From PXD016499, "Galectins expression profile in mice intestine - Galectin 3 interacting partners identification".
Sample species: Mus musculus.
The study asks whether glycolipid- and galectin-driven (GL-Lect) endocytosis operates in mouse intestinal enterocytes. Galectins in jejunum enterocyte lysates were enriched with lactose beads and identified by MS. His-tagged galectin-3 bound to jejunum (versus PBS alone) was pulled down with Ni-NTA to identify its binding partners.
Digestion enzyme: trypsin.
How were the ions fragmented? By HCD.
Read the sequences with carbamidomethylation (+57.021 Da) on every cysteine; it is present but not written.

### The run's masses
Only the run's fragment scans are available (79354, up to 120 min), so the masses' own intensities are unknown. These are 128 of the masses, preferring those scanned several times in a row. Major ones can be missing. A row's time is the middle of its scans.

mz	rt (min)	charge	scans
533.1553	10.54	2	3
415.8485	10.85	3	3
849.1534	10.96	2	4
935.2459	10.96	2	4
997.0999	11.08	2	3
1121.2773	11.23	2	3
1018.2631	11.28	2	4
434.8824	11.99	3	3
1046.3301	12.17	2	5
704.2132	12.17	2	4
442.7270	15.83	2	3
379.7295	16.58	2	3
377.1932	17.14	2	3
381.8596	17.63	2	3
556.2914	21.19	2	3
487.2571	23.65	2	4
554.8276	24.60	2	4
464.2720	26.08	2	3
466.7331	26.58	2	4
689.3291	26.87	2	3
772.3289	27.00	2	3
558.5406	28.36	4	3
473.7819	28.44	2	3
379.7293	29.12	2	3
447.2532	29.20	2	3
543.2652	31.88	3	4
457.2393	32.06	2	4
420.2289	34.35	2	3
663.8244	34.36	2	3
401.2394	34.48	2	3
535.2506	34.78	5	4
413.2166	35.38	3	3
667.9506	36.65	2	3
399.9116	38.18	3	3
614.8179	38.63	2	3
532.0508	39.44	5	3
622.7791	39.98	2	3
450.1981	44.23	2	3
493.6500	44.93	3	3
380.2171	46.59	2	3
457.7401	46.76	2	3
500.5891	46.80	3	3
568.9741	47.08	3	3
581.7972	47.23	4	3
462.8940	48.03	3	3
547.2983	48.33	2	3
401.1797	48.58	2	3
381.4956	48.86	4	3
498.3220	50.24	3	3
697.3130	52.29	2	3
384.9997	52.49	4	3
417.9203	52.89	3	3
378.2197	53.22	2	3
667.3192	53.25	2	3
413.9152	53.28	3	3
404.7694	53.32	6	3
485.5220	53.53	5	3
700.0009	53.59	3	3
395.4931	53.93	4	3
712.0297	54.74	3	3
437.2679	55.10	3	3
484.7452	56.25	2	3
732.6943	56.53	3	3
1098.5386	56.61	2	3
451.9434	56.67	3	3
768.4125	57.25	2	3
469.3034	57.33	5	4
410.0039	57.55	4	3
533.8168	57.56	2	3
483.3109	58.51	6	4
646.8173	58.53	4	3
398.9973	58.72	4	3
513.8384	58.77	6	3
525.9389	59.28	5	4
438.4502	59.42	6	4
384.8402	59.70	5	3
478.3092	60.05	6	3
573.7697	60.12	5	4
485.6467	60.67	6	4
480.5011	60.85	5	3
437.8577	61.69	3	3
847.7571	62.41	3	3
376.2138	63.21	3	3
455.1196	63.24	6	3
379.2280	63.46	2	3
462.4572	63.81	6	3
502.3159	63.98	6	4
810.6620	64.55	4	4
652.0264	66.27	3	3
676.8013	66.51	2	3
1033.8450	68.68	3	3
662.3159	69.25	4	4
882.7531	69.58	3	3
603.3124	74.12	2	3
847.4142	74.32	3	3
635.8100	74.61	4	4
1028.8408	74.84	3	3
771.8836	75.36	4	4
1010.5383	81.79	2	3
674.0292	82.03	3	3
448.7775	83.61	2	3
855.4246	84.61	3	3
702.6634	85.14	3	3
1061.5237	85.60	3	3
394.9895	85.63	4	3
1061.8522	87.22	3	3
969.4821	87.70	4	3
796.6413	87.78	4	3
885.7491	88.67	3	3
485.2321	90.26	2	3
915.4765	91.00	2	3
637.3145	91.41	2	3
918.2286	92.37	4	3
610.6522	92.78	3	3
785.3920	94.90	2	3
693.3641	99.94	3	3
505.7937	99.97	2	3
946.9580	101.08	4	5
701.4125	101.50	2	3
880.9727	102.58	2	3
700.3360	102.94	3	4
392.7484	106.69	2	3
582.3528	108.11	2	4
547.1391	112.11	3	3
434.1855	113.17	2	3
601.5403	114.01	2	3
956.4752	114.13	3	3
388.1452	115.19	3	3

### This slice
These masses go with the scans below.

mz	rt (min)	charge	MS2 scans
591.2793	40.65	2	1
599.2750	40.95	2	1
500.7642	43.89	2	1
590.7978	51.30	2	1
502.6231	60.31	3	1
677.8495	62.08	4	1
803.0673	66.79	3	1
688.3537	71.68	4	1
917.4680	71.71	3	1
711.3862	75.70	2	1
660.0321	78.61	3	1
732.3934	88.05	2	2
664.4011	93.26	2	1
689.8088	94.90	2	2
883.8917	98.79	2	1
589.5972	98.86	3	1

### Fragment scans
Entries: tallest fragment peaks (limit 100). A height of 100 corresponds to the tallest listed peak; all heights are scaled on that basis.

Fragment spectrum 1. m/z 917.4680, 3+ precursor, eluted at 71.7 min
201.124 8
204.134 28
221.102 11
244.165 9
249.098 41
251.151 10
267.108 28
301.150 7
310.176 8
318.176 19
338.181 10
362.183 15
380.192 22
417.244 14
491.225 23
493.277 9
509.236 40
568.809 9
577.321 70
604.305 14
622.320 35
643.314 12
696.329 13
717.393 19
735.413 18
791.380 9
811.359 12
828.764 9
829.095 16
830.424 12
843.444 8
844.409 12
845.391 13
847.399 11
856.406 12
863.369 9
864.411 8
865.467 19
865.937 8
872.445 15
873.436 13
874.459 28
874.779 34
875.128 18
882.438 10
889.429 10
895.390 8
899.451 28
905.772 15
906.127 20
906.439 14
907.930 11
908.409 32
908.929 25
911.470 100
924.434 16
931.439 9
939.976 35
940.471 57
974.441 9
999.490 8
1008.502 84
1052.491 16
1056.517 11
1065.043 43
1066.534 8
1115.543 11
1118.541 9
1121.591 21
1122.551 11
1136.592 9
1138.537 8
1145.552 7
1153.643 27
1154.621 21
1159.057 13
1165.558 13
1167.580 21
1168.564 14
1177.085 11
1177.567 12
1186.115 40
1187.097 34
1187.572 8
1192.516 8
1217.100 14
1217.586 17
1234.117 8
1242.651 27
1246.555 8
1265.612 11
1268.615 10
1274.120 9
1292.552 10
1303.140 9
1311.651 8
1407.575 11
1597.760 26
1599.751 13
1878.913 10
Putative peptide: [Acetyl]-SHIEIIHGYATFADGPRPTVEVNGK
Match confidence: high
Next best: none close
Explained peaks: {"int(TV)": 201.124, "y2": 204.134, "b2-H2O": 249.098, "int(HI)": 251.151, "b2": 267.108, "y3-NH3": 301.150, "y3": 318.176, "b3-H2O": 362.183, "b3": 380.192, "y4": 417.244, "b4-H2O": 491.225, "int(HIEI)": 493.277, "b4": 509.236, "y11-NH3++": 568.809, "y11++": 577.321, "b5-H2O": 604.305, "b5": 622.320, "b6-H2O": 717.393, "b6": 735.413, "y23+++": 828.764, "y23+++ 13C": 829.095, "y8": 843.444, "b7": 872.445, "y24+++": 874.459, "y17++": 911.470, "y18++": 939.976, "y18++ 13C": 940.471, "y19-H2O++": 999.490, "y19++": 1008.502, "y20-NH3++": 1056.517, "y20++": 1065.043, "y21++": 1121.591, "y11-NH3": 1136.592, "b10-H2O": 1145.552, "y11": 1153.643, "b21-NH3++": 1159.057, "b21++": 1167.580, "y22-H2O++": 1177.085, "y22++": 1186.115, "b22++": 1217.100, "y23-NH3++": 1234.117, "y23++": 1242.651, "b23-NH3++": 1265.612, "b23++": 1274.120, "b14": 1597.760, "y18": 1878.913}

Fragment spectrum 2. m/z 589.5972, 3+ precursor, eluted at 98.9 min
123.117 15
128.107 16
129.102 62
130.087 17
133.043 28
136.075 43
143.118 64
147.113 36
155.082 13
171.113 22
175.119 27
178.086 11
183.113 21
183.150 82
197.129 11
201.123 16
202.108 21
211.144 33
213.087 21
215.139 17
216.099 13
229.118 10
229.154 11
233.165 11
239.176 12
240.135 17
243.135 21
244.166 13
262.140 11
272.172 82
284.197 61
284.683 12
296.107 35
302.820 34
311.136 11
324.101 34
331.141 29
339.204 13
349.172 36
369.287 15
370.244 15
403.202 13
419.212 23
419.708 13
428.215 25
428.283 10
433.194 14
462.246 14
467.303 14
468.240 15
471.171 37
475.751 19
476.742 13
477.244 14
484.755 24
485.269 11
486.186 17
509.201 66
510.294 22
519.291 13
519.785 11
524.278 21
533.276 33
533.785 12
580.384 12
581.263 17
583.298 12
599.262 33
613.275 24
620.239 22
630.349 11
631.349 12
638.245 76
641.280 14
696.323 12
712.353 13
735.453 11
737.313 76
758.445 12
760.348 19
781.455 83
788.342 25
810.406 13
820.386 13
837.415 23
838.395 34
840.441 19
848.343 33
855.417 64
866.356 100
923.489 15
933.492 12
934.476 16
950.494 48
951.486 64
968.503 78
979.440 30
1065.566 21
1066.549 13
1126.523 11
Putative peptide: GICYFFIEVECSDK
Match confidence: very high
Next best: none close
Explained peaks: {"y1-H2O": 129.102, "y1-NH3": 130.087, "imm C(cam)": 133.043, "imm Y": 136.075, "a2": 143.118, "y1": 147.113, "b2": 171.113, "y2": 262.140, "b3": 331.141, "y3": 349.172, "int(CYF)": 471.171, "y4": 509.201, "y5-H2O": 620.239, "y5": 638.245, "b5": 641.280, "y6": 737.313, "a6": 760.348, "b6": 788.342, "y7-H2O": 848.343, "y7": 866.356, "y8": 979.440}

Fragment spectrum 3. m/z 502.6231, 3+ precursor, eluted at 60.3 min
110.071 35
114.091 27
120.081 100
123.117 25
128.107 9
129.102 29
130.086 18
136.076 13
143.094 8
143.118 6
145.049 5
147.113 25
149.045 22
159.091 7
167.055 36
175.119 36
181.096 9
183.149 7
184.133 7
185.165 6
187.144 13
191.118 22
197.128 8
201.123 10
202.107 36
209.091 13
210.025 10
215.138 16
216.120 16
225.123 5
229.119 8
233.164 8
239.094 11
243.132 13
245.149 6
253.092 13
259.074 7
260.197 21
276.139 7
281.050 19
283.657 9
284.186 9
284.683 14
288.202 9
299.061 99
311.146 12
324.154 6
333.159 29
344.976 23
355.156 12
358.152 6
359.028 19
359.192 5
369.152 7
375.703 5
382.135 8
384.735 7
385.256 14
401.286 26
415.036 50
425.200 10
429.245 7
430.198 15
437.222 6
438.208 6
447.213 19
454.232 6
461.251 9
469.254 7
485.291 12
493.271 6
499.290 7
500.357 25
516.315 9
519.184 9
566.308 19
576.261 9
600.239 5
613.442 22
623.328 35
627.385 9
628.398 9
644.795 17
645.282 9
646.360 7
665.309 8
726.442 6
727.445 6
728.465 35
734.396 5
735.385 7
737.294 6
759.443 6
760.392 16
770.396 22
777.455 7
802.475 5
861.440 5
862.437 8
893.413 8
Putative peptide: [Acetyl]-TRHNNLDLVIIR
Match confidence: low
Next best: none close
Explained peaks: {"imm H": 110.071, "y1": 175.119, "b4++": 276.139, "y2": 288.202, "b5-H2O++": 324.154, "b5++": 333.159, "y3": 401.286, "b3": 437.222, "b7-H2O++": 438.208, "b7++": 447.213, "y4": 500.357, "y5": 613.442, "b5": 665.309, "y6": 728.465, "b6-H2O": 760.392, "b7": 893.413}

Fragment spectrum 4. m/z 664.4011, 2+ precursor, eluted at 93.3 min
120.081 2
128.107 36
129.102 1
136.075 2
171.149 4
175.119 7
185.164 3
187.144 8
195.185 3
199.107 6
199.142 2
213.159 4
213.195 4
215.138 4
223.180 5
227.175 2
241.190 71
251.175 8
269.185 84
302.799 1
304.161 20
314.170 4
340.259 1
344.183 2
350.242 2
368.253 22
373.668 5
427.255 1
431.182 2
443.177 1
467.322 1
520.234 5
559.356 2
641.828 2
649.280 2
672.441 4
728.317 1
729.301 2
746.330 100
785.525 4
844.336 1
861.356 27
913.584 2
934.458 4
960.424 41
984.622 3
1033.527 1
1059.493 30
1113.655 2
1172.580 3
Putative peptide: TLEAQIIALTVR
Match confidence: high
Next best: none close
Explained peaks: {"y1": 175.119, "a2": 187.144, "b2": 215.138, "b3": 344.183, "y5": 559.356, "y6": 672.441, "y7": 785.525, "y8": 913.584, "y9": 984.622, "y10": 1113.655}

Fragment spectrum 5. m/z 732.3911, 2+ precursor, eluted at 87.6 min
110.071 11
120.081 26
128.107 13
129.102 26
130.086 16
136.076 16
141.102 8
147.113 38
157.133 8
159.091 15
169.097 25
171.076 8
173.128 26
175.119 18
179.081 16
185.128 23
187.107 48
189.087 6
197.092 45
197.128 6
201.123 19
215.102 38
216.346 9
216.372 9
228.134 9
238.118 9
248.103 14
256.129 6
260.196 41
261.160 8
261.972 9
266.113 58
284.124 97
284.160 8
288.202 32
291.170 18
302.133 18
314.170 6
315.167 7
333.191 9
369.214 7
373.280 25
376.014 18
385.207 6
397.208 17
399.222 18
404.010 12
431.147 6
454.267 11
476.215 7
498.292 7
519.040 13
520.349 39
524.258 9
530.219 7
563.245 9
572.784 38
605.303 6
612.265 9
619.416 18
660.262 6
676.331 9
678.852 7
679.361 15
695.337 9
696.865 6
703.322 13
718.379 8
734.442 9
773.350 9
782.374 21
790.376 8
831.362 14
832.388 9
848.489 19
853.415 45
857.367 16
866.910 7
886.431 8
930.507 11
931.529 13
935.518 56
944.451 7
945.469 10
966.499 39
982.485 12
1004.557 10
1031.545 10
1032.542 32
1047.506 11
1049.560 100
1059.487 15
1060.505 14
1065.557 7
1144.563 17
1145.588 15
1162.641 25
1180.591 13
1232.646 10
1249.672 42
Putative peptide: [Acetyl]-ATSLNSNDVFILK
Match confidence: high
Next best: none close
Explained peaks: {"imm F": 120.081, "y1-H2O": 129.102, "y1-NH3": 130.086, "y1": 147.113, "int(TS-H2O)": 171.076, "int(SL-CO)": 173.128, "a2": 187.107, "int(TS)": 189.087, "b2-H2O": 197.092, "int(SL)": 201.123, "b2": 215.102, "int(LN)": 228.134, "y2": 260.196, "int(FI)": 261.160, "b3-H2O": 284.124, "b3": 302.133, "int(SLN)": 315.167, "y3": 373.280, "b4-H2O": 397.208, "int(NDVF)": 476.215, "y4": 520.349, "y5": 619.416, "y6": 734.442, "y7": 848.489, "y8": 935.518, "y9-H2O": 1031.545, "y9-NH3": 1032.542, "y9": 1049.560, "y10": 1162.641, "y11-NH3": 1232.646, "y11": 1249.672}

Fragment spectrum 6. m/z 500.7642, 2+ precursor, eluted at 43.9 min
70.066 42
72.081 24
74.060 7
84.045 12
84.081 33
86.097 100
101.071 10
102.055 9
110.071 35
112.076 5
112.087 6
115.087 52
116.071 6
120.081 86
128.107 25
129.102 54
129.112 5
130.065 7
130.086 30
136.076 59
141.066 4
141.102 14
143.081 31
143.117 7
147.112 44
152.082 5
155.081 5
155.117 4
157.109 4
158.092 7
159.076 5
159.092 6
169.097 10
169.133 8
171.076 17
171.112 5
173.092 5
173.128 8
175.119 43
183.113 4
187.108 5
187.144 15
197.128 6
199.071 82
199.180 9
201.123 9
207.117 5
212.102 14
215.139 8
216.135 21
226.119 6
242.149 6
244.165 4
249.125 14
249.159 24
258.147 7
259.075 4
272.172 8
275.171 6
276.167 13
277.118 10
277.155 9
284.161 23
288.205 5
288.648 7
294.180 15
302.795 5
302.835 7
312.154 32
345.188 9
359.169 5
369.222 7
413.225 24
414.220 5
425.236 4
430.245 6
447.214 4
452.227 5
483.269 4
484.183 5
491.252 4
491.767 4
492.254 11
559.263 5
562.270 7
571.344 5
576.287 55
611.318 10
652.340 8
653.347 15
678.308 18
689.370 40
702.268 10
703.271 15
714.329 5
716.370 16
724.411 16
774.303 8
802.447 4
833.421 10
Putative peptide: [Delta:H(2)C(2)]-DGLLYHTR
Match confidence: high
Next best: none close
Explained peaks: {"imm T": 74.060, "imm L/I": 86.097, "imm H": 110.071, "imm R-NH3": 112.087, "imm R": 129.112, "imm Y": 136.076, "y1-H2O": 157.109, "y1-NH3": 158.092, "a2": 171.076, "y1": 175.119, "b2": 199.071, "y2": 276.167, "a3": 284.161, "y4++": 288.648, "b3": 312.154, "y5++": 345.188, "y3": 413.225, "b4": 425.236, "y7++": 430.245, "p-NH3++": 492.254, "y4-NH3": 559.263, "y4": 576.287, "y5": 689.370, "y6": 802.447}

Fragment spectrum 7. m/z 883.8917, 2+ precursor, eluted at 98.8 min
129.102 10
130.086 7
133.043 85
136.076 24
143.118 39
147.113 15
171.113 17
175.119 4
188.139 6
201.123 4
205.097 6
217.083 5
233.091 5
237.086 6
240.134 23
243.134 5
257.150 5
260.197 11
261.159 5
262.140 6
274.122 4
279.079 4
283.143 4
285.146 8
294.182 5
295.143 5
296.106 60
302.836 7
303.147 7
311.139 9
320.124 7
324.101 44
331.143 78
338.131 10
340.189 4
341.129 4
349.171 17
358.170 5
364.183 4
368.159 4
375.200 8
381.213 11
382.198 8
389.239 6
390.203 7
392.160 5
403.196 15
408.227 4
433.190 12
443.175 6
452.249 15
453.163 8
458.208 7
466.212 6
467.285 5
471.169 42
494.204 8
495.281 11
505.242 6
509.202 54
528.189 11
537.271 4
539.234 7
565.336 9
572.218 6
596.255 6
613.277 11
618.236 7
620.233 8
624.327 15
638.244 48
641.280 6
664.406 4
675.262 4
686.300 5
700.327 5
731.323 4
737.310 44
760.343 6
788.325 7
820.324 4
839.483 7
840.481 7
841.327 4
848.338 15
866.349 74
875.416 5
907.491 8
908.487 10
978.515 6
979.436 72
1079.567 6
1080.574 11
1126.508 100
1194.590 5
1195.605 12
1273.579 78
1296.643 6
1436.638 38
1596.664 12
Same neutral mass as scan 2, at another charge and at about the same time. Shared peaks include that scan's y1, y2, y3, y4, y5, y6, y7 and y8.
Putative peptide: GICYFFIEVECSDK
Match confidence: very high
Next best: none close
Explained peaks: {"y1-H2O": 129.102, "y1-NH3": 130.086, "imm C(cam)": 133.043, "imm Y": 136.076, "a2": 143.118, "y1": 147.113, "b2": 171.113, "int(IE)": 243.134, "int(FI)": 261.159, "y2": 262.140, "int(IC)": 274.122, "int(YF-CO)": 283.143, "int(FF)": 295.143, "int(CY-CO)": 296.106, "a3": 303.147, "int(YF)": 311.139, "int(CY)": 324.101, "b3": 331.143, "y3": 349.171, "int(FIE)": 390.203, "int(FFI)": 408.227, "int(YFF)": 458.208, "a4": 466.212, "int(CYF)": 471.169, "b4": 494.204, "y4": 509.202, "int(FFIE)": 537.271, "a5": 613.277, "int(CYFF)": 618.236, "y5-H2O": 620.233, "y5": 638.244, "b5": 641.280, "y6": 737.310, "y7-H2O": 848.338, "y7": 866.349, "y8": 979.436, "y9": 1126.508, "y10": 1273.579, "y11": 1436.638, "y12": 1596.664}

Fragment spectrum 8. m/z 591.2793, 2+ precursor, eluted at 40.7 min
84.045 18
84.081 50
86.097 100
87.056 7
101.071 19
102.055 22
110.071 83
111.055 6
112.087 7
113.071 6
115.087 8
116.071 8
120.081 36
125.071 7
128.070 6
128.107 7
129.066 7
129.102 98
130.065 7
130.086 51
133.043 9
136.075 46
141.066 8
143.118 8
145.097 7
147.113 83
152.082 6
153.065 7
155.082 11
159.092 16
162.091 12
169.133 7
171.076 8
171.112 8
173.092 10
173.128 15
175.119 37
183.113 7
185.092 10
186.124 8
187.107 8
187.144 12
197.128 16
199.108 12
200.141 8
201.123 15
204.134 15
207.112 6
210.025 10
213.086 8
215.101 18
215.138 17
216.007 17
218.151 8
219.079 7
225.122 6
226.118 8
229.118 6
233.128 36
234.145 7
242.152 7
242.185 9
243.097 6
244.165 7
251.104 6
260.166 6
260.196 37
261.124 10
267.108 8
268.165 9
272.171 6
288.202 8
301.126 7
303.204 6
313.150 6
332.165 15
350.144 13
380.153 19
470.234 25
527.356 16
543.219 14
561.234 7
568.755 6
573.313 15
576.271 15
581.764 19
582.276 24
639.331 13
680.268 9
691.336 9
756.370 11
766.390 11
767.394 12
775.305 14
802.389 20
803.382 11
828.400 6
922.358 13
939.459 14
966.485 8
Putative peptide: [Delta:H(2)C(2)]-SEHYSYELK
Match confidence: high
Next best: none close
Explained peaks: {"imm E-H2O": 84.045, "imm K-NH3": 84.081, "imm L/I": 86.097, "imm E": 102.055, "imm H": 110.071, "y1-H2O": 129.102, "y1-NH3": 130.086, "imm Y": 136.075, "y1": 147.113, "a2": 215.101, "y2-H2O": 242.185, "b2": 243.097, "y2": 260.196, "b3": 380.153, "y7++": 470.234, "b4": 543.219, "p-H2O++": 582.276, "y5": 639.331, "b6-H2O": 775.305, "y6": 802.389, "b7": 922.358, "y7": 939.459}

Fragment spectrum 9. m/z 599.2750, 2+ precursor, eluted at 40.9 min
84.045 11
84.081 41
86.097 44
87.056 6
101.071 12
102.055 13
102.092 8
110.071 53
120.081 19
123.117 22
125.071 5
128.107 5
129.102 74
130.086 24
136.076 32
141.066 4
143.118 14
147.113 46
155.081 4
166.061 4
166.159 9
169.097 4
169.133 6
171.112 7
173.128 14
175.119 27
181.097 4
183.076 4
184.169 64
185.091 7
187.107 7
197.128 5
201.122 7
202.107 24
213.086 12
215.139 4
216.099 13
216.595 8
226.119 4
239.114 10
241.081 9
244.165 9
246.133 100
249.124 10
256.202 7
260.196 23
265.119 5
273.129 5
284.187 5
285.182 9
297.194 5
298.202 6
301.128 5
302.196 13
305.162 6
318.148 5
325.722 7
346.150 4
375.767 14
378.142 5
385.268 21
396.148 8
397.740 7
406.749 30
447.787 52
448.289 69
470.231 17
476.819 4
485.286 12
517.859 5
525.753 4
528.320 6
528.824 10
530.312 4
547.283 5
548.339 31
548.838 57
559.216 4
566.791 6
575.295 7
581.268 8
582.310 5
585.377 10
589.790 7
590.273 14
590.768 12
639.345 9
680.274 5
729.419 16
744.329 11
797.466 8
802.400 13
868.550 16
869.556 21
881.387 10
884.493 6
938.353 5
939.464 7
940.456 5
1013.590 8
Compared with scan 8, this peptide measures about 15.99 Da heavier. Recurring here: scan 8's y1, y2, y5, y6, y7 and y7++. Shifted by that mass: scan 8's b3 to 396.148, b4 to 559.216, b7 to 938.353.
Putative peptide: [Acetyl]-SEHYSYELK
Match confidence: low
Next best: none close
Explained peaks: {"imm E-H2O": 84.045, "imm K-NH3": 84.081, "imm L/I": 86.097, "a1": 102.055, "imm H": 110.071, "y1-H2O": 129.102, "y1-NH3": 130.086, "imm Y": 136.076, "y1": 147.113, "b2-H2O": 241.081, "y2": 260.196, "b3-H2O": 378.142, "b3": 396.148, "y7++": 470.231, "y8-H2O++": 525.753, "b4": 559.216, "p-H2O++": 590.273, "p-NH3++": 590.768, "y5": 639.345, "y6": 802.400, "b7": 938.353, "y7": 939.464}

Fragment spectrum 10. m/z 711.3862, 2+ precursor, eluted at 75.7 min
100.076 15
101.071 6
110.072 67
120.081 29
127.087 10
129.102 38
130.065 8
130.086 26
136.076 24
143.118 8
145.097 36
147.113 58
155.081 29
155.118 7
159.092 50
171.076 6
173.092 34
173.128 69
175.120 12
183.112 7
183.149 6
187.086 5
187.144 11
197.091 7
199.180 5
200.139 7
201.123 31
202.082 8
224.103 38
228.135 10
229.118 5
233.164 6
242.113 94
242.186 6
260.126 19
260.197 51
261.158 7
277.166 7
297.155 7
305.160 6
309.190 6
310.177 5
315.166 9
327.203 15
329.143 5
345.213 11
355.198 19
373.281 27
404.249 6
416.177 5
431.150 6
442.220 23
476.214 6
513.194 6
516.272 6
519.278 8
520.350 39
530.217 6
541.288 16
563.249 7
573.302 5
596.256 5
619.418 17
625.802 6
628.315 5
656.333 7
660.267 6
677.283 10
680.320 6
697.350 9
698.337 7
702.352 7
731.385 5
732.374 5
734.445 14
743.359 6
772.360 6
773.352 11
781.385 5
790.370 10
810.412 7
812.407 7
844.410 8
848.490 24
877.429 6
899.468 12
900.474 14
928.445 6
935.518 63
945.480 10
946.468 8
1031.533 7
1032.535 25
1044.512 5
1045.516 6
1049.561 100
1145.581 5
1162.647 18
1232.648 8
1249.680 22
Relative to scan 5, the neutral mass is about 42.01 Da lighter. Recurring here: scan 5's y4, y5, y6, y7, y8, y9, y10 and y11. Moved by the same mass: scan 5's b2 to 173.092, b3 to 260.126.
Putative peptide: ATSLNSNDVFILK
Match confidence: very high
Next best: none close
Explained peaks: {"imm F": 120.081, "y1-H2O": 129.102, "y1-NH3": 130.086, "a2": 145.097, "y1": 147.113, "b2-H2O": 155.081, "b2": 173.092, "int(SL-CO)": 173.128, "int(SL-H2O)": 183.112, "int(LN-CO)": 200.139, "int(SL)": 201.123, "int(NS)": 202.082, "int(LN)": 228.135, "int(FI-CO)": 233.164, "b3-H2O": 242.113, "y2-H2O": 242.186, "b3": 260.126, "y2": 260.197, "int(FI)": 261.158, "int(SLN-H2O)": 297.155, "int(SLN)": 315.166, "int(NDV)": 329.143, "b4-H2O": 355.198, "y3": 373.281, "int(SNDV)": 416.177, "int(NSND)": 431.150, "int(NDVF)": 476.214, "y4": 520.350, "y5": 619.418, "y6": 734.445, "y7": 848.490, "y8": 935.518, "y9-NH3": 1032.535, "y9": 1049.561, "y10": 1162.647, "y11-NH3": 1232.648, "y11": 1249.680}

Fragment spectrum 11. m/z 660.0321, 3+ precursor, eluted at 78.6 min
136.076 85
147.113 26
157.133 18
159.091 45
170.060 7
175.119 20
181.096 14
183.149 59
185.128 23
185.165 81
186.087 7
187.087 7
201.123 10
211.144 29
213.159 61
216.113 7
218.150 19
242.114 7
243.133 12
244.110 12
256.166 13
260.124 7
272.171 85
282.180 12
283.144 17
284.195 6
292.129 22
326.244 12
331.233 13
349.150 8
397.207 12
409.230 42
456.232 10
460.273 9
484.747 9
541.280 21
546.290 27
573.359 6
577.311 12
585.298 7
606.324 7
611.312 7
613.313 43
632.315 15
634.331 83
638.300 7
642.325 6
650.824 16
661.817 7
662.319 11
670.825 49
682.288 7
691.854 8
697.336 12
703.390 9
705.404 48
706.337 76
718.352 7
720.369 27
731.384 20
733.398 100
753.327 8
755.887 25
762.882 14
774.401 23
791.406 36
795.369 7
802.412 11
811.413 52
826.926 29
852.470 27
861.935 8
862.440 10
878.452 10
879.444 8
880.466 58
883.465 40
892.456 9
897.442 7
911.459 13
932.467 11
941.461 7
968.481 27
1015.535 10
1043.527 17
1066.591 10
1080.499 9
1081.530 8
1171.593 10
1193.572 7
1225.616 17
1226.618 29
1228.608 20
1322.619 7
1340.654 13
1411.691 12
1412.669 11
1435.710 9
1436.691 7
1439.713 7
Putative peptide: IVLAAAGGVCHNELLELAK
Match confidence: very high
Next best: none close
Explained peaks: {"y1": 147.113, "a2": 185.165, "int(AGG)": 186.087, "y2-NH3": 201.123, "b2": 213.159, "y2": 218.150, "int(LAA)": 256.166, "int(VLA)": 284.195, "b3": 326.244, "y3": 331.233, "y4": 460.273, "y5": 573.359, "y12++": 691.854, "y13++": 720.369, "y14++": 755.887, "y15++": 791.406, "y16++": 826.926, "y17++": 883.465, "y9": 1066.591, "y10": 1226.618}

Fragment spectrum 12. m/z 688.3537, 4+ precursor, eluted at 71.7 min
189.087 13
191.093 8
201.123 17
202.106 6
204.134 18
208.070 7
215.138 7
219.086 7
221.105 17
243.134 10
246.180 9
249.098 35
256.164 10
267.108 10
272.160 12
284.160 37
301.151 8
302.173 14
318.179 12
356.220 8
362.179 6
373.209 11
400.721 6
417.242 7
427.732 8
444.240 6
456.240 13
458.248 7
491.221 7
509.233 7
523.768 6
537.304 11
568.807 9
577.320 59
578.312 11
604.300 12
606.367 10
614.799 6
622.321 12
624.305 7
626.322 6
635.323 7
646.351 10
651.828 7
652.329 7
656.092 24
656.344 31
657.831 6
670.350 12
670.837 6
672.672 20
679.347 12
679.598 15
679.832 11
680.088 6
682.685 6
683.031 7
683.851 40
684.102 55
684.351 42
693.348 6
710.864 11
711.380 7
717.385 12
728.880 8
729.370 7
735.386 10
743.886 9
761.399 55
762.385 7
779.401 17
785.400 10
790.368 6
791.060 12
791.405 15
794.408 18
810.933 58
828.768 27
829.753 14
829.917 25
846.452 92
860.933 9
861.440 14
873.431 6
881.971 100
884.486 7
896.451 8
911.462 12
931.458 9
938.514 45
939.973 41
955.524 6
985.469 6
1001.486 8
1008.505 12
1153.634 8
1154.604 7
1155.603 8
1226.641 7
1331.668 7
Same neutral mass as scan 1, at another charge and at about the same time. Shared peaks include scan 1's y3, y4, y11, y11++, y17++, y18++, y19++ and y23+++.
Putative peptide: [Acetyl]-SHIEIIHGYATFADGPRPTVEVNGK
Match confidence: moderate
Next best: none close
Explained peaks: {"y2": 204.134, "b2-H2O": 249.098, "b2": 267.108, "y3-NH3": 301.151, "y3": 318.179, "int(IEI)": 356.220, "b3-H2O": 362.179, "y4": 417.242, "b7-H2O++": 427.732, "b8-H2O++": 456.240, "b4-H2O": 491.221, "b4": 509.233, "y11-NH3++": 568.807, "y11++": 577.320, "b5-H2O": 604.300, "b5": 622.321, "y12-NH3++": 626.322, "y24++++": 656.092, "y24++++ 13C": 656.344, "y13++": 670.350, "y19+++": 672.672, "p-H2O++++": 683.851, "p-NH3++++": 684.102, "p-NH3++++ 13C": 684.351, "b6-H2O": 717.385, "y7-NH3": 729.370, "y14++": 743.886, "y15-H2O++": 785.400, "y15++": 794.408, "y23+++": 828.768, "y16++": 829.917, "y17++": 911.462, "y18-NH3++": 931.458, "y18++": 939.973, "y19++": 1008.505, "y11": 1153.634}

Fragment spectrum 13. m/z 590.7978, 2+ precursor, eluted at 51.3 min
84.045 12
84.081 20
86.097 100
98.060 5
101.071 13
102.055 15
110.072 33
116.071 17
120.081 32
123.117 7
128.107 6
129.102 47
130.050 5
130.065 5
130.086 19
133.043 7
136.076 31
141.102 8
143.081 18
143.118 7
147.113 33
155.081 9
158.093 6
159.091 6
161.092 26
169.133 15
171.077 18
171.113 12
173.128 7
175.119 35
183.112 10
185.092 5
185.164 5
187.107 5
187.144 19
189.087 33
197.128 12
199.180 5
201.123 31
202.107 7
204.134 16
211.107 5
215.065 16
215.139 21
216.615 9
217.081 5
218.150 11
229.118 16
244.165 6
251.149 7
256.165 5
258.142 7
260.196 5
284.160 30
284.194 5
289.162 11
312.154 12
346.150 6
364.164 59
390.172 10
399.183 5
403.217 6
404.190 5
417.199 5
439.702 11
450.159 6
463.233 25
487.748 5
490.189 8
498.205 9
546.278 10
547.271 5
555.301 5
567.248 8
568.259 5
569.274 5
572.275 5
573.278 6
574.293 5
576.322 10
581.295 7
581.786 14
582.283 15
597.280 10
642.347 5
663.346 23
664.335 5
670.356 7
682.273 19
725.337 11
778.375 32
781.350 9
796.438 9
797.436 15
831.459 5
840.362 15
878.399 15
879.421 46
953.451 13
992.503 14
Putative peptide: STLSLSEVCGK
Match confidence: very high
Next best: none close
Explained peaks: {"imm E-H2O": 84.045, "imm K-NH3": 84.081, "imm L/I": 86.097, "imm E": 102.055, "y1-H2O": 129.102, "y1-NH3": 130.086, "imm C(cam)": 133.043, "y1": 147.113, "a2": 161.092, "b2-H2O": 171.077, "y2-NH3": 187.107, "b2": 189.087, "y2": 204.134, "b3-H2O": 284.160, "y3": 364.164, "int(SLSE)": 417.199, "y4": 463.233, "y9-H2O++": 487.748, "p-H2O++": 581.786, "p-NH3++": 582.283, "y8": 879.421, "y9": 992.503}
Probable second peptide in the scan: EVLDQVCYR (2+, m/z 591.28): y1 175.119, b2 229.118, y4 597.280, y5 725.337, y6 840.362, y7 953.451

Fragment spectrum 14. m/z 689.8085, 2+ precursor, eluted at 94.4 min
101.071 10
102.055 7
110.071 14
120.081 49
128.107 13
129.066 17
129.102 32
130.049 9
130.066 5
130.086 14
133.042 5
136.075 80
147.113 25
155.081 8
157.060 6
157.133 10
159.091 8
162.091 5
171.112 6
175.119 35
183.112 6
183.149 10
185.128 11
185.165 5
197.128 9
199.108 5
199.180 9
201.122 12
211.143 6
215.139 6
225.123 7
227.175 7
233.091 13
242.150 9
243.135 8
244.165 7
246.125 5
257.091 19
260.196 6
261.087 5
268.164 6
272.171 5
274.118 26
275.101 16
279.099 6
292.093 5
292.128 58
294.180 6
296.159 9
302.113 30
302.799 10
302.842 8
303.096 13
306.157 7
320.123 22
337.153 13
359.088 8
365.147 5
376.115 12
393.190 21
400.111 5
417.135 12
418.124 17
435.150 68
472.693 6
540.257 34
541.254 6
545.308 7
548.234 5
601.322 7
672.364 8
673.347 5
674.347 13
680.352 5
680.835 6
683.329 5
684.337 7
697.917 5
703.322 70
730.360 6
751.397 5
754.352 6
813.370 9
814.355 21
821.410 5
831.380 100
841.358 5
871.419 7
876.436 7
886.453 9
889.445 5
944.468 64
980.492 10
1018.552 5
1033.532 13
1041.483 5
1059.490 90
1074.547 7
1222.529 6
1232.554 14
Putative peptide: [Acetyl]-NYDIQYFSMR
Match confidence: low
Next best: none close
Explained peaks: {"imm Q": 101.071, "imm F": 120.081, "a1": 129.066, "imm Y": 136.075, "b1": 157.060, "y1": 175.119, "int(IQ)": 242.150, "int(YD)": 279.099, "a2": 292.128, "b2-H2O": 302.113, "b2-NH3": 303.096, "y2": 306.157, "b2": 320.123, "y3": 393.190, "b3-H2O": 417.135, "b3-NH3": 418.124, "b3": 435.150, "y4": 540.257, "b4": 548.234, "y5": 703.322, "y6-H2O": 813.370, "y6-NH3": 814.355, "y6": 831.380, "y7": 944.468, "y8-H2O": 1041.483, "y8": 1059.490}

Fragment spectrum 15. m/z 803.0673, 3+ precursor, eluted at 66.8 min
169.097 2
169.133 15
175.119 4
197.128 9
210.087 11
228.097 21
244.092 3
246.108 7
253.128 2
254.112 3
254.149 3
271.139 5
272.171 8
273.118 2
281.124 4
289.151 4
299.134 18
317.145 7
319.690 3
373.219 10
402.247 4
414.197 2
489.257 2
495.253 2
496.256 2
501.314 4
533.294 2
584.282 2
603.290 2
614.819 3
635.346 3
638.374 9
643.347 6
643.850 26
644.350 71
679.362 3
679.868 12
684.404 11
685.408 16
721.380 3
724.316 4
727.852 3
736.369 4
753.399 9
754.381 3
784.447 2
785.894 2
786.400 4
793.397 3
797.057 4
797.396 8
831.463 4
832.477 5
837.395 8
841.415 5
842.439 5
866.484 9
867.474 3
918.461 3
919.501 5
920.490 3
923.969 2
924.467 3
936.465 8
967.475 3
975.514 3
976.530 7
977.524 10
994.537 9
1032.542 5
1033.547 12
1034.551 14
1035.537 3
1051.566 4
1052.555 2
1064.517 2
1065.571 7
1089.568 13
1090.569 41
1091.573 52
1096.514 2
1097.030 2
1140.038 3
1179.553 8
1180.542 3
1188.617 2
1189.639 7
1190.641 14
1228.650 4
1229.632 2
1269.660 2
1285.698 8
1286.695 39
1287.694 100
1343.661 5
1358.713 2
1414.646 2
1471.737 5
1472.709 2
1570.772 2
Putative peptide: KSEESYLVQDYAQLDHVQVR
Match confidence: very high
Next best: none close
Explained peaks: {"y1": 175.119, "b5++": 281.124, "y5++": 319.690, "y3": 402.247, "y8-NH3++": 489.257, "y4": 501.314, "y9++": 533.294, "y10++": 614.819, "y5": 638.374, "b6": 724.316, "y12-NH3++": 727.852, "y12++": 736.369, "y6": 753.399, "y13++": 785.894, "y13++ 13C": 786.400, "p-H2O+++": 797.057, "p-NH3+++": 797.396, "b7": 837.395, "y14++": 842.439, "y7": 866.484, "b8-H2O": 918.461, "y15++": 923.969, "y15++ 13C": 924.467, "b8": 936.465, "y16++": 967.475, "y8-H2O": 976.530, "y8-NH3": 977.524, "y8": 994.537, "b9": 1064.517, "y9": 1065.571, "y18++": 1096.514, "y19++": 1140.038, "b10": 1179.553, "y10": 1228.650, "y11": 1343.661, "y12": 1471.737, "y13": 1570.772}

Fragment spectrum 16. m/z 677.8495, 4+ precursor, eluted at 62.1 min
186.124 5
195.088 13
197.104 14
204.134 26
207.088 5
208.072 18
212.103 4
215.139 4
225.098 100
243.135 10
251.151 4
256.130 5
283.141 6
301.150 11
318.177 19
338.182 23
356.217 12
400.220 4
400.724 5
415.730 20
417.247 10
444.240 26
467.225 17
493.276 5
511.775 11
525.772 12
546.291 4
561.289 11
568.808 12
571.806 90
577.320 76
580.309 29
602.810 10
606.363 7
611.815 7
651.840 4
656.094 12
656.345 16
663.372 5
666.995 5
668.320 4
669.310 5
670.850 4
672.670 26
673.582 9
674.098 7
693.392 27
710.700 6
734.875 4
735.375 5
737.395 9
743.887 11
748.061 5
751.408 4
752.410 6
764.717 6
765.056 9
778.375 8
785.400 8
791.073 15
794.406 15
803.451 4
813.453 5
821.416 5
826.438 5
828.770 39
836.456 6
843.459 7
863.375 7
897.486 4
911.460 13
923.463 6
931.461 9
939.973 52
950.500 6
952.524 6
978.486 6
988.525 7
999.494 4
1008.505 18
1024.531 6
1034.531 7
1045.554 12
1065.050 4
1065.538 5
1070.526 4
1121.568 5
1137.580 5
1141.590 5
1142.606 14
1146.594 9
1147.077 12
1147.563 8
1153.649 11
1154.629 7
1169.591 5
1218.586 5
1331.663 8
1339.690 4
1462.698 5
Compared with scan 1, this peptide measures about 42.01 Da lighter. Shared peaks include that scan's y4, y8, y11++, y17++, y18++, y19++, y20++ and y23+++. Moved by the same mass: scan 1's b2 to 225.098, b3 to 338.182, b4 to 467.225, b5 to 580.309, b6 to 693.392.
Putative peptide: SHIEIIHGYATFADGPRPTVEVNGK
Match confidence: very high
Next best: none close
Explained peaks: {"y2-H2O": 186.124, "int(HG)": 195.088, "a2": 197.104, "y2": 204.134, "b2-H2O": 207.088, "int(IE-CO)": 215.139, "b2": 225.098, "int(IE)": 243.135, "int(HI)": 251.151, "y3-NH3": 301.150, "y3": 318.177, "b3": 338.182, "int(IEI)": 356.217, "y4-NH3": 400.220, "b7++": 415.730, "y4": 417.247, "b8++": 444.240, "b4": 467.225, "int(HIEI)": 493.276, "b9++": 525.772, "y5": 546.291, "b10++": 561.289, "y11-NH3++": 568.808, "y11++": 577.320, "b5": 580.309, "b11-H2O++": 602.810, "b11++": 611.815, "y24++++": 656.094, "y24++++ 13C": 656.345, "y19+++": 672.670, "b6": 693.392, "y14-H2O++": 734.875, "y14-NH3++": 735.375, "y14++": 743.887, "y21+++": 748.061, "b21+++": 764.717, "b21+++ 13C": 765.056, "b14++": 778.375, "y15-H2O++": 785.400, "y22+++": 791.073, "y15++": 794.406, "y16-NH3++": 821.416, "y8-NH3": 826.438, "y23+++": 828.770, "y8": 843.459, "y17++": 911.460, "y18-NH3++": 931.461, "y18++": 939.973, "y19-H2O++": 999.494, "y19++": 1008.505, "y20++": 1065.050, "b10": 1121.568, "b21-H2O++": 1137.580, "y13": 1339.690}

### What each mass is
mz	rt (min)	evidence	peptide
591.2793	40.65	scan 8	[Delta:H(2)C(2)]-SEHYSYELK
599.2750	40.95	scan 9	[Acetyl]-SEHYSYELK (uncertain)
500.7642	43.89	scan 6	[Delta:H(2)C(2)]-DGLLYHTR
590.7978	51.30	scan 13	STLSLSEVCGK
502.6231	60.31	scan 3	[Acetyl]-TRHNNLDLVIIR (uncertain)
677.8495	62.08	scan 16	SHIEIIHGYATFADGPRPTVEVNGK
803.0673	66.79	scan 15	KSEESYLVQDYAQLDHVQVR
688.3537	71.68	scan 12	[Acetyl]-SHIEIIHGYATFADGPRPTVEVNGK (uncertain)
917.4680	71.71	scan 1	[Acetyl]-SHIEIIHGYATFADGPRPTVEVNGK
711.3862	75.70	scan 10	ATSLNSNDVFILK
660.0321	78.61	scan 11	IVLAAAGGVCHNELLELAK
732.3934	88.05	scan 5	[Acetyl]-ATSLNSNDVFILK
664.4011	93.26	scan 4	TLEAQIIALTVR
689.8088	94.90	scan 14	[Acetyl]-NYDIQYFSMR (uncertain)
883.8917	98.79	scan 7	GICYFFIEVECSDK
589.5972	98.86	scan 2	GICYFFIEVECSDK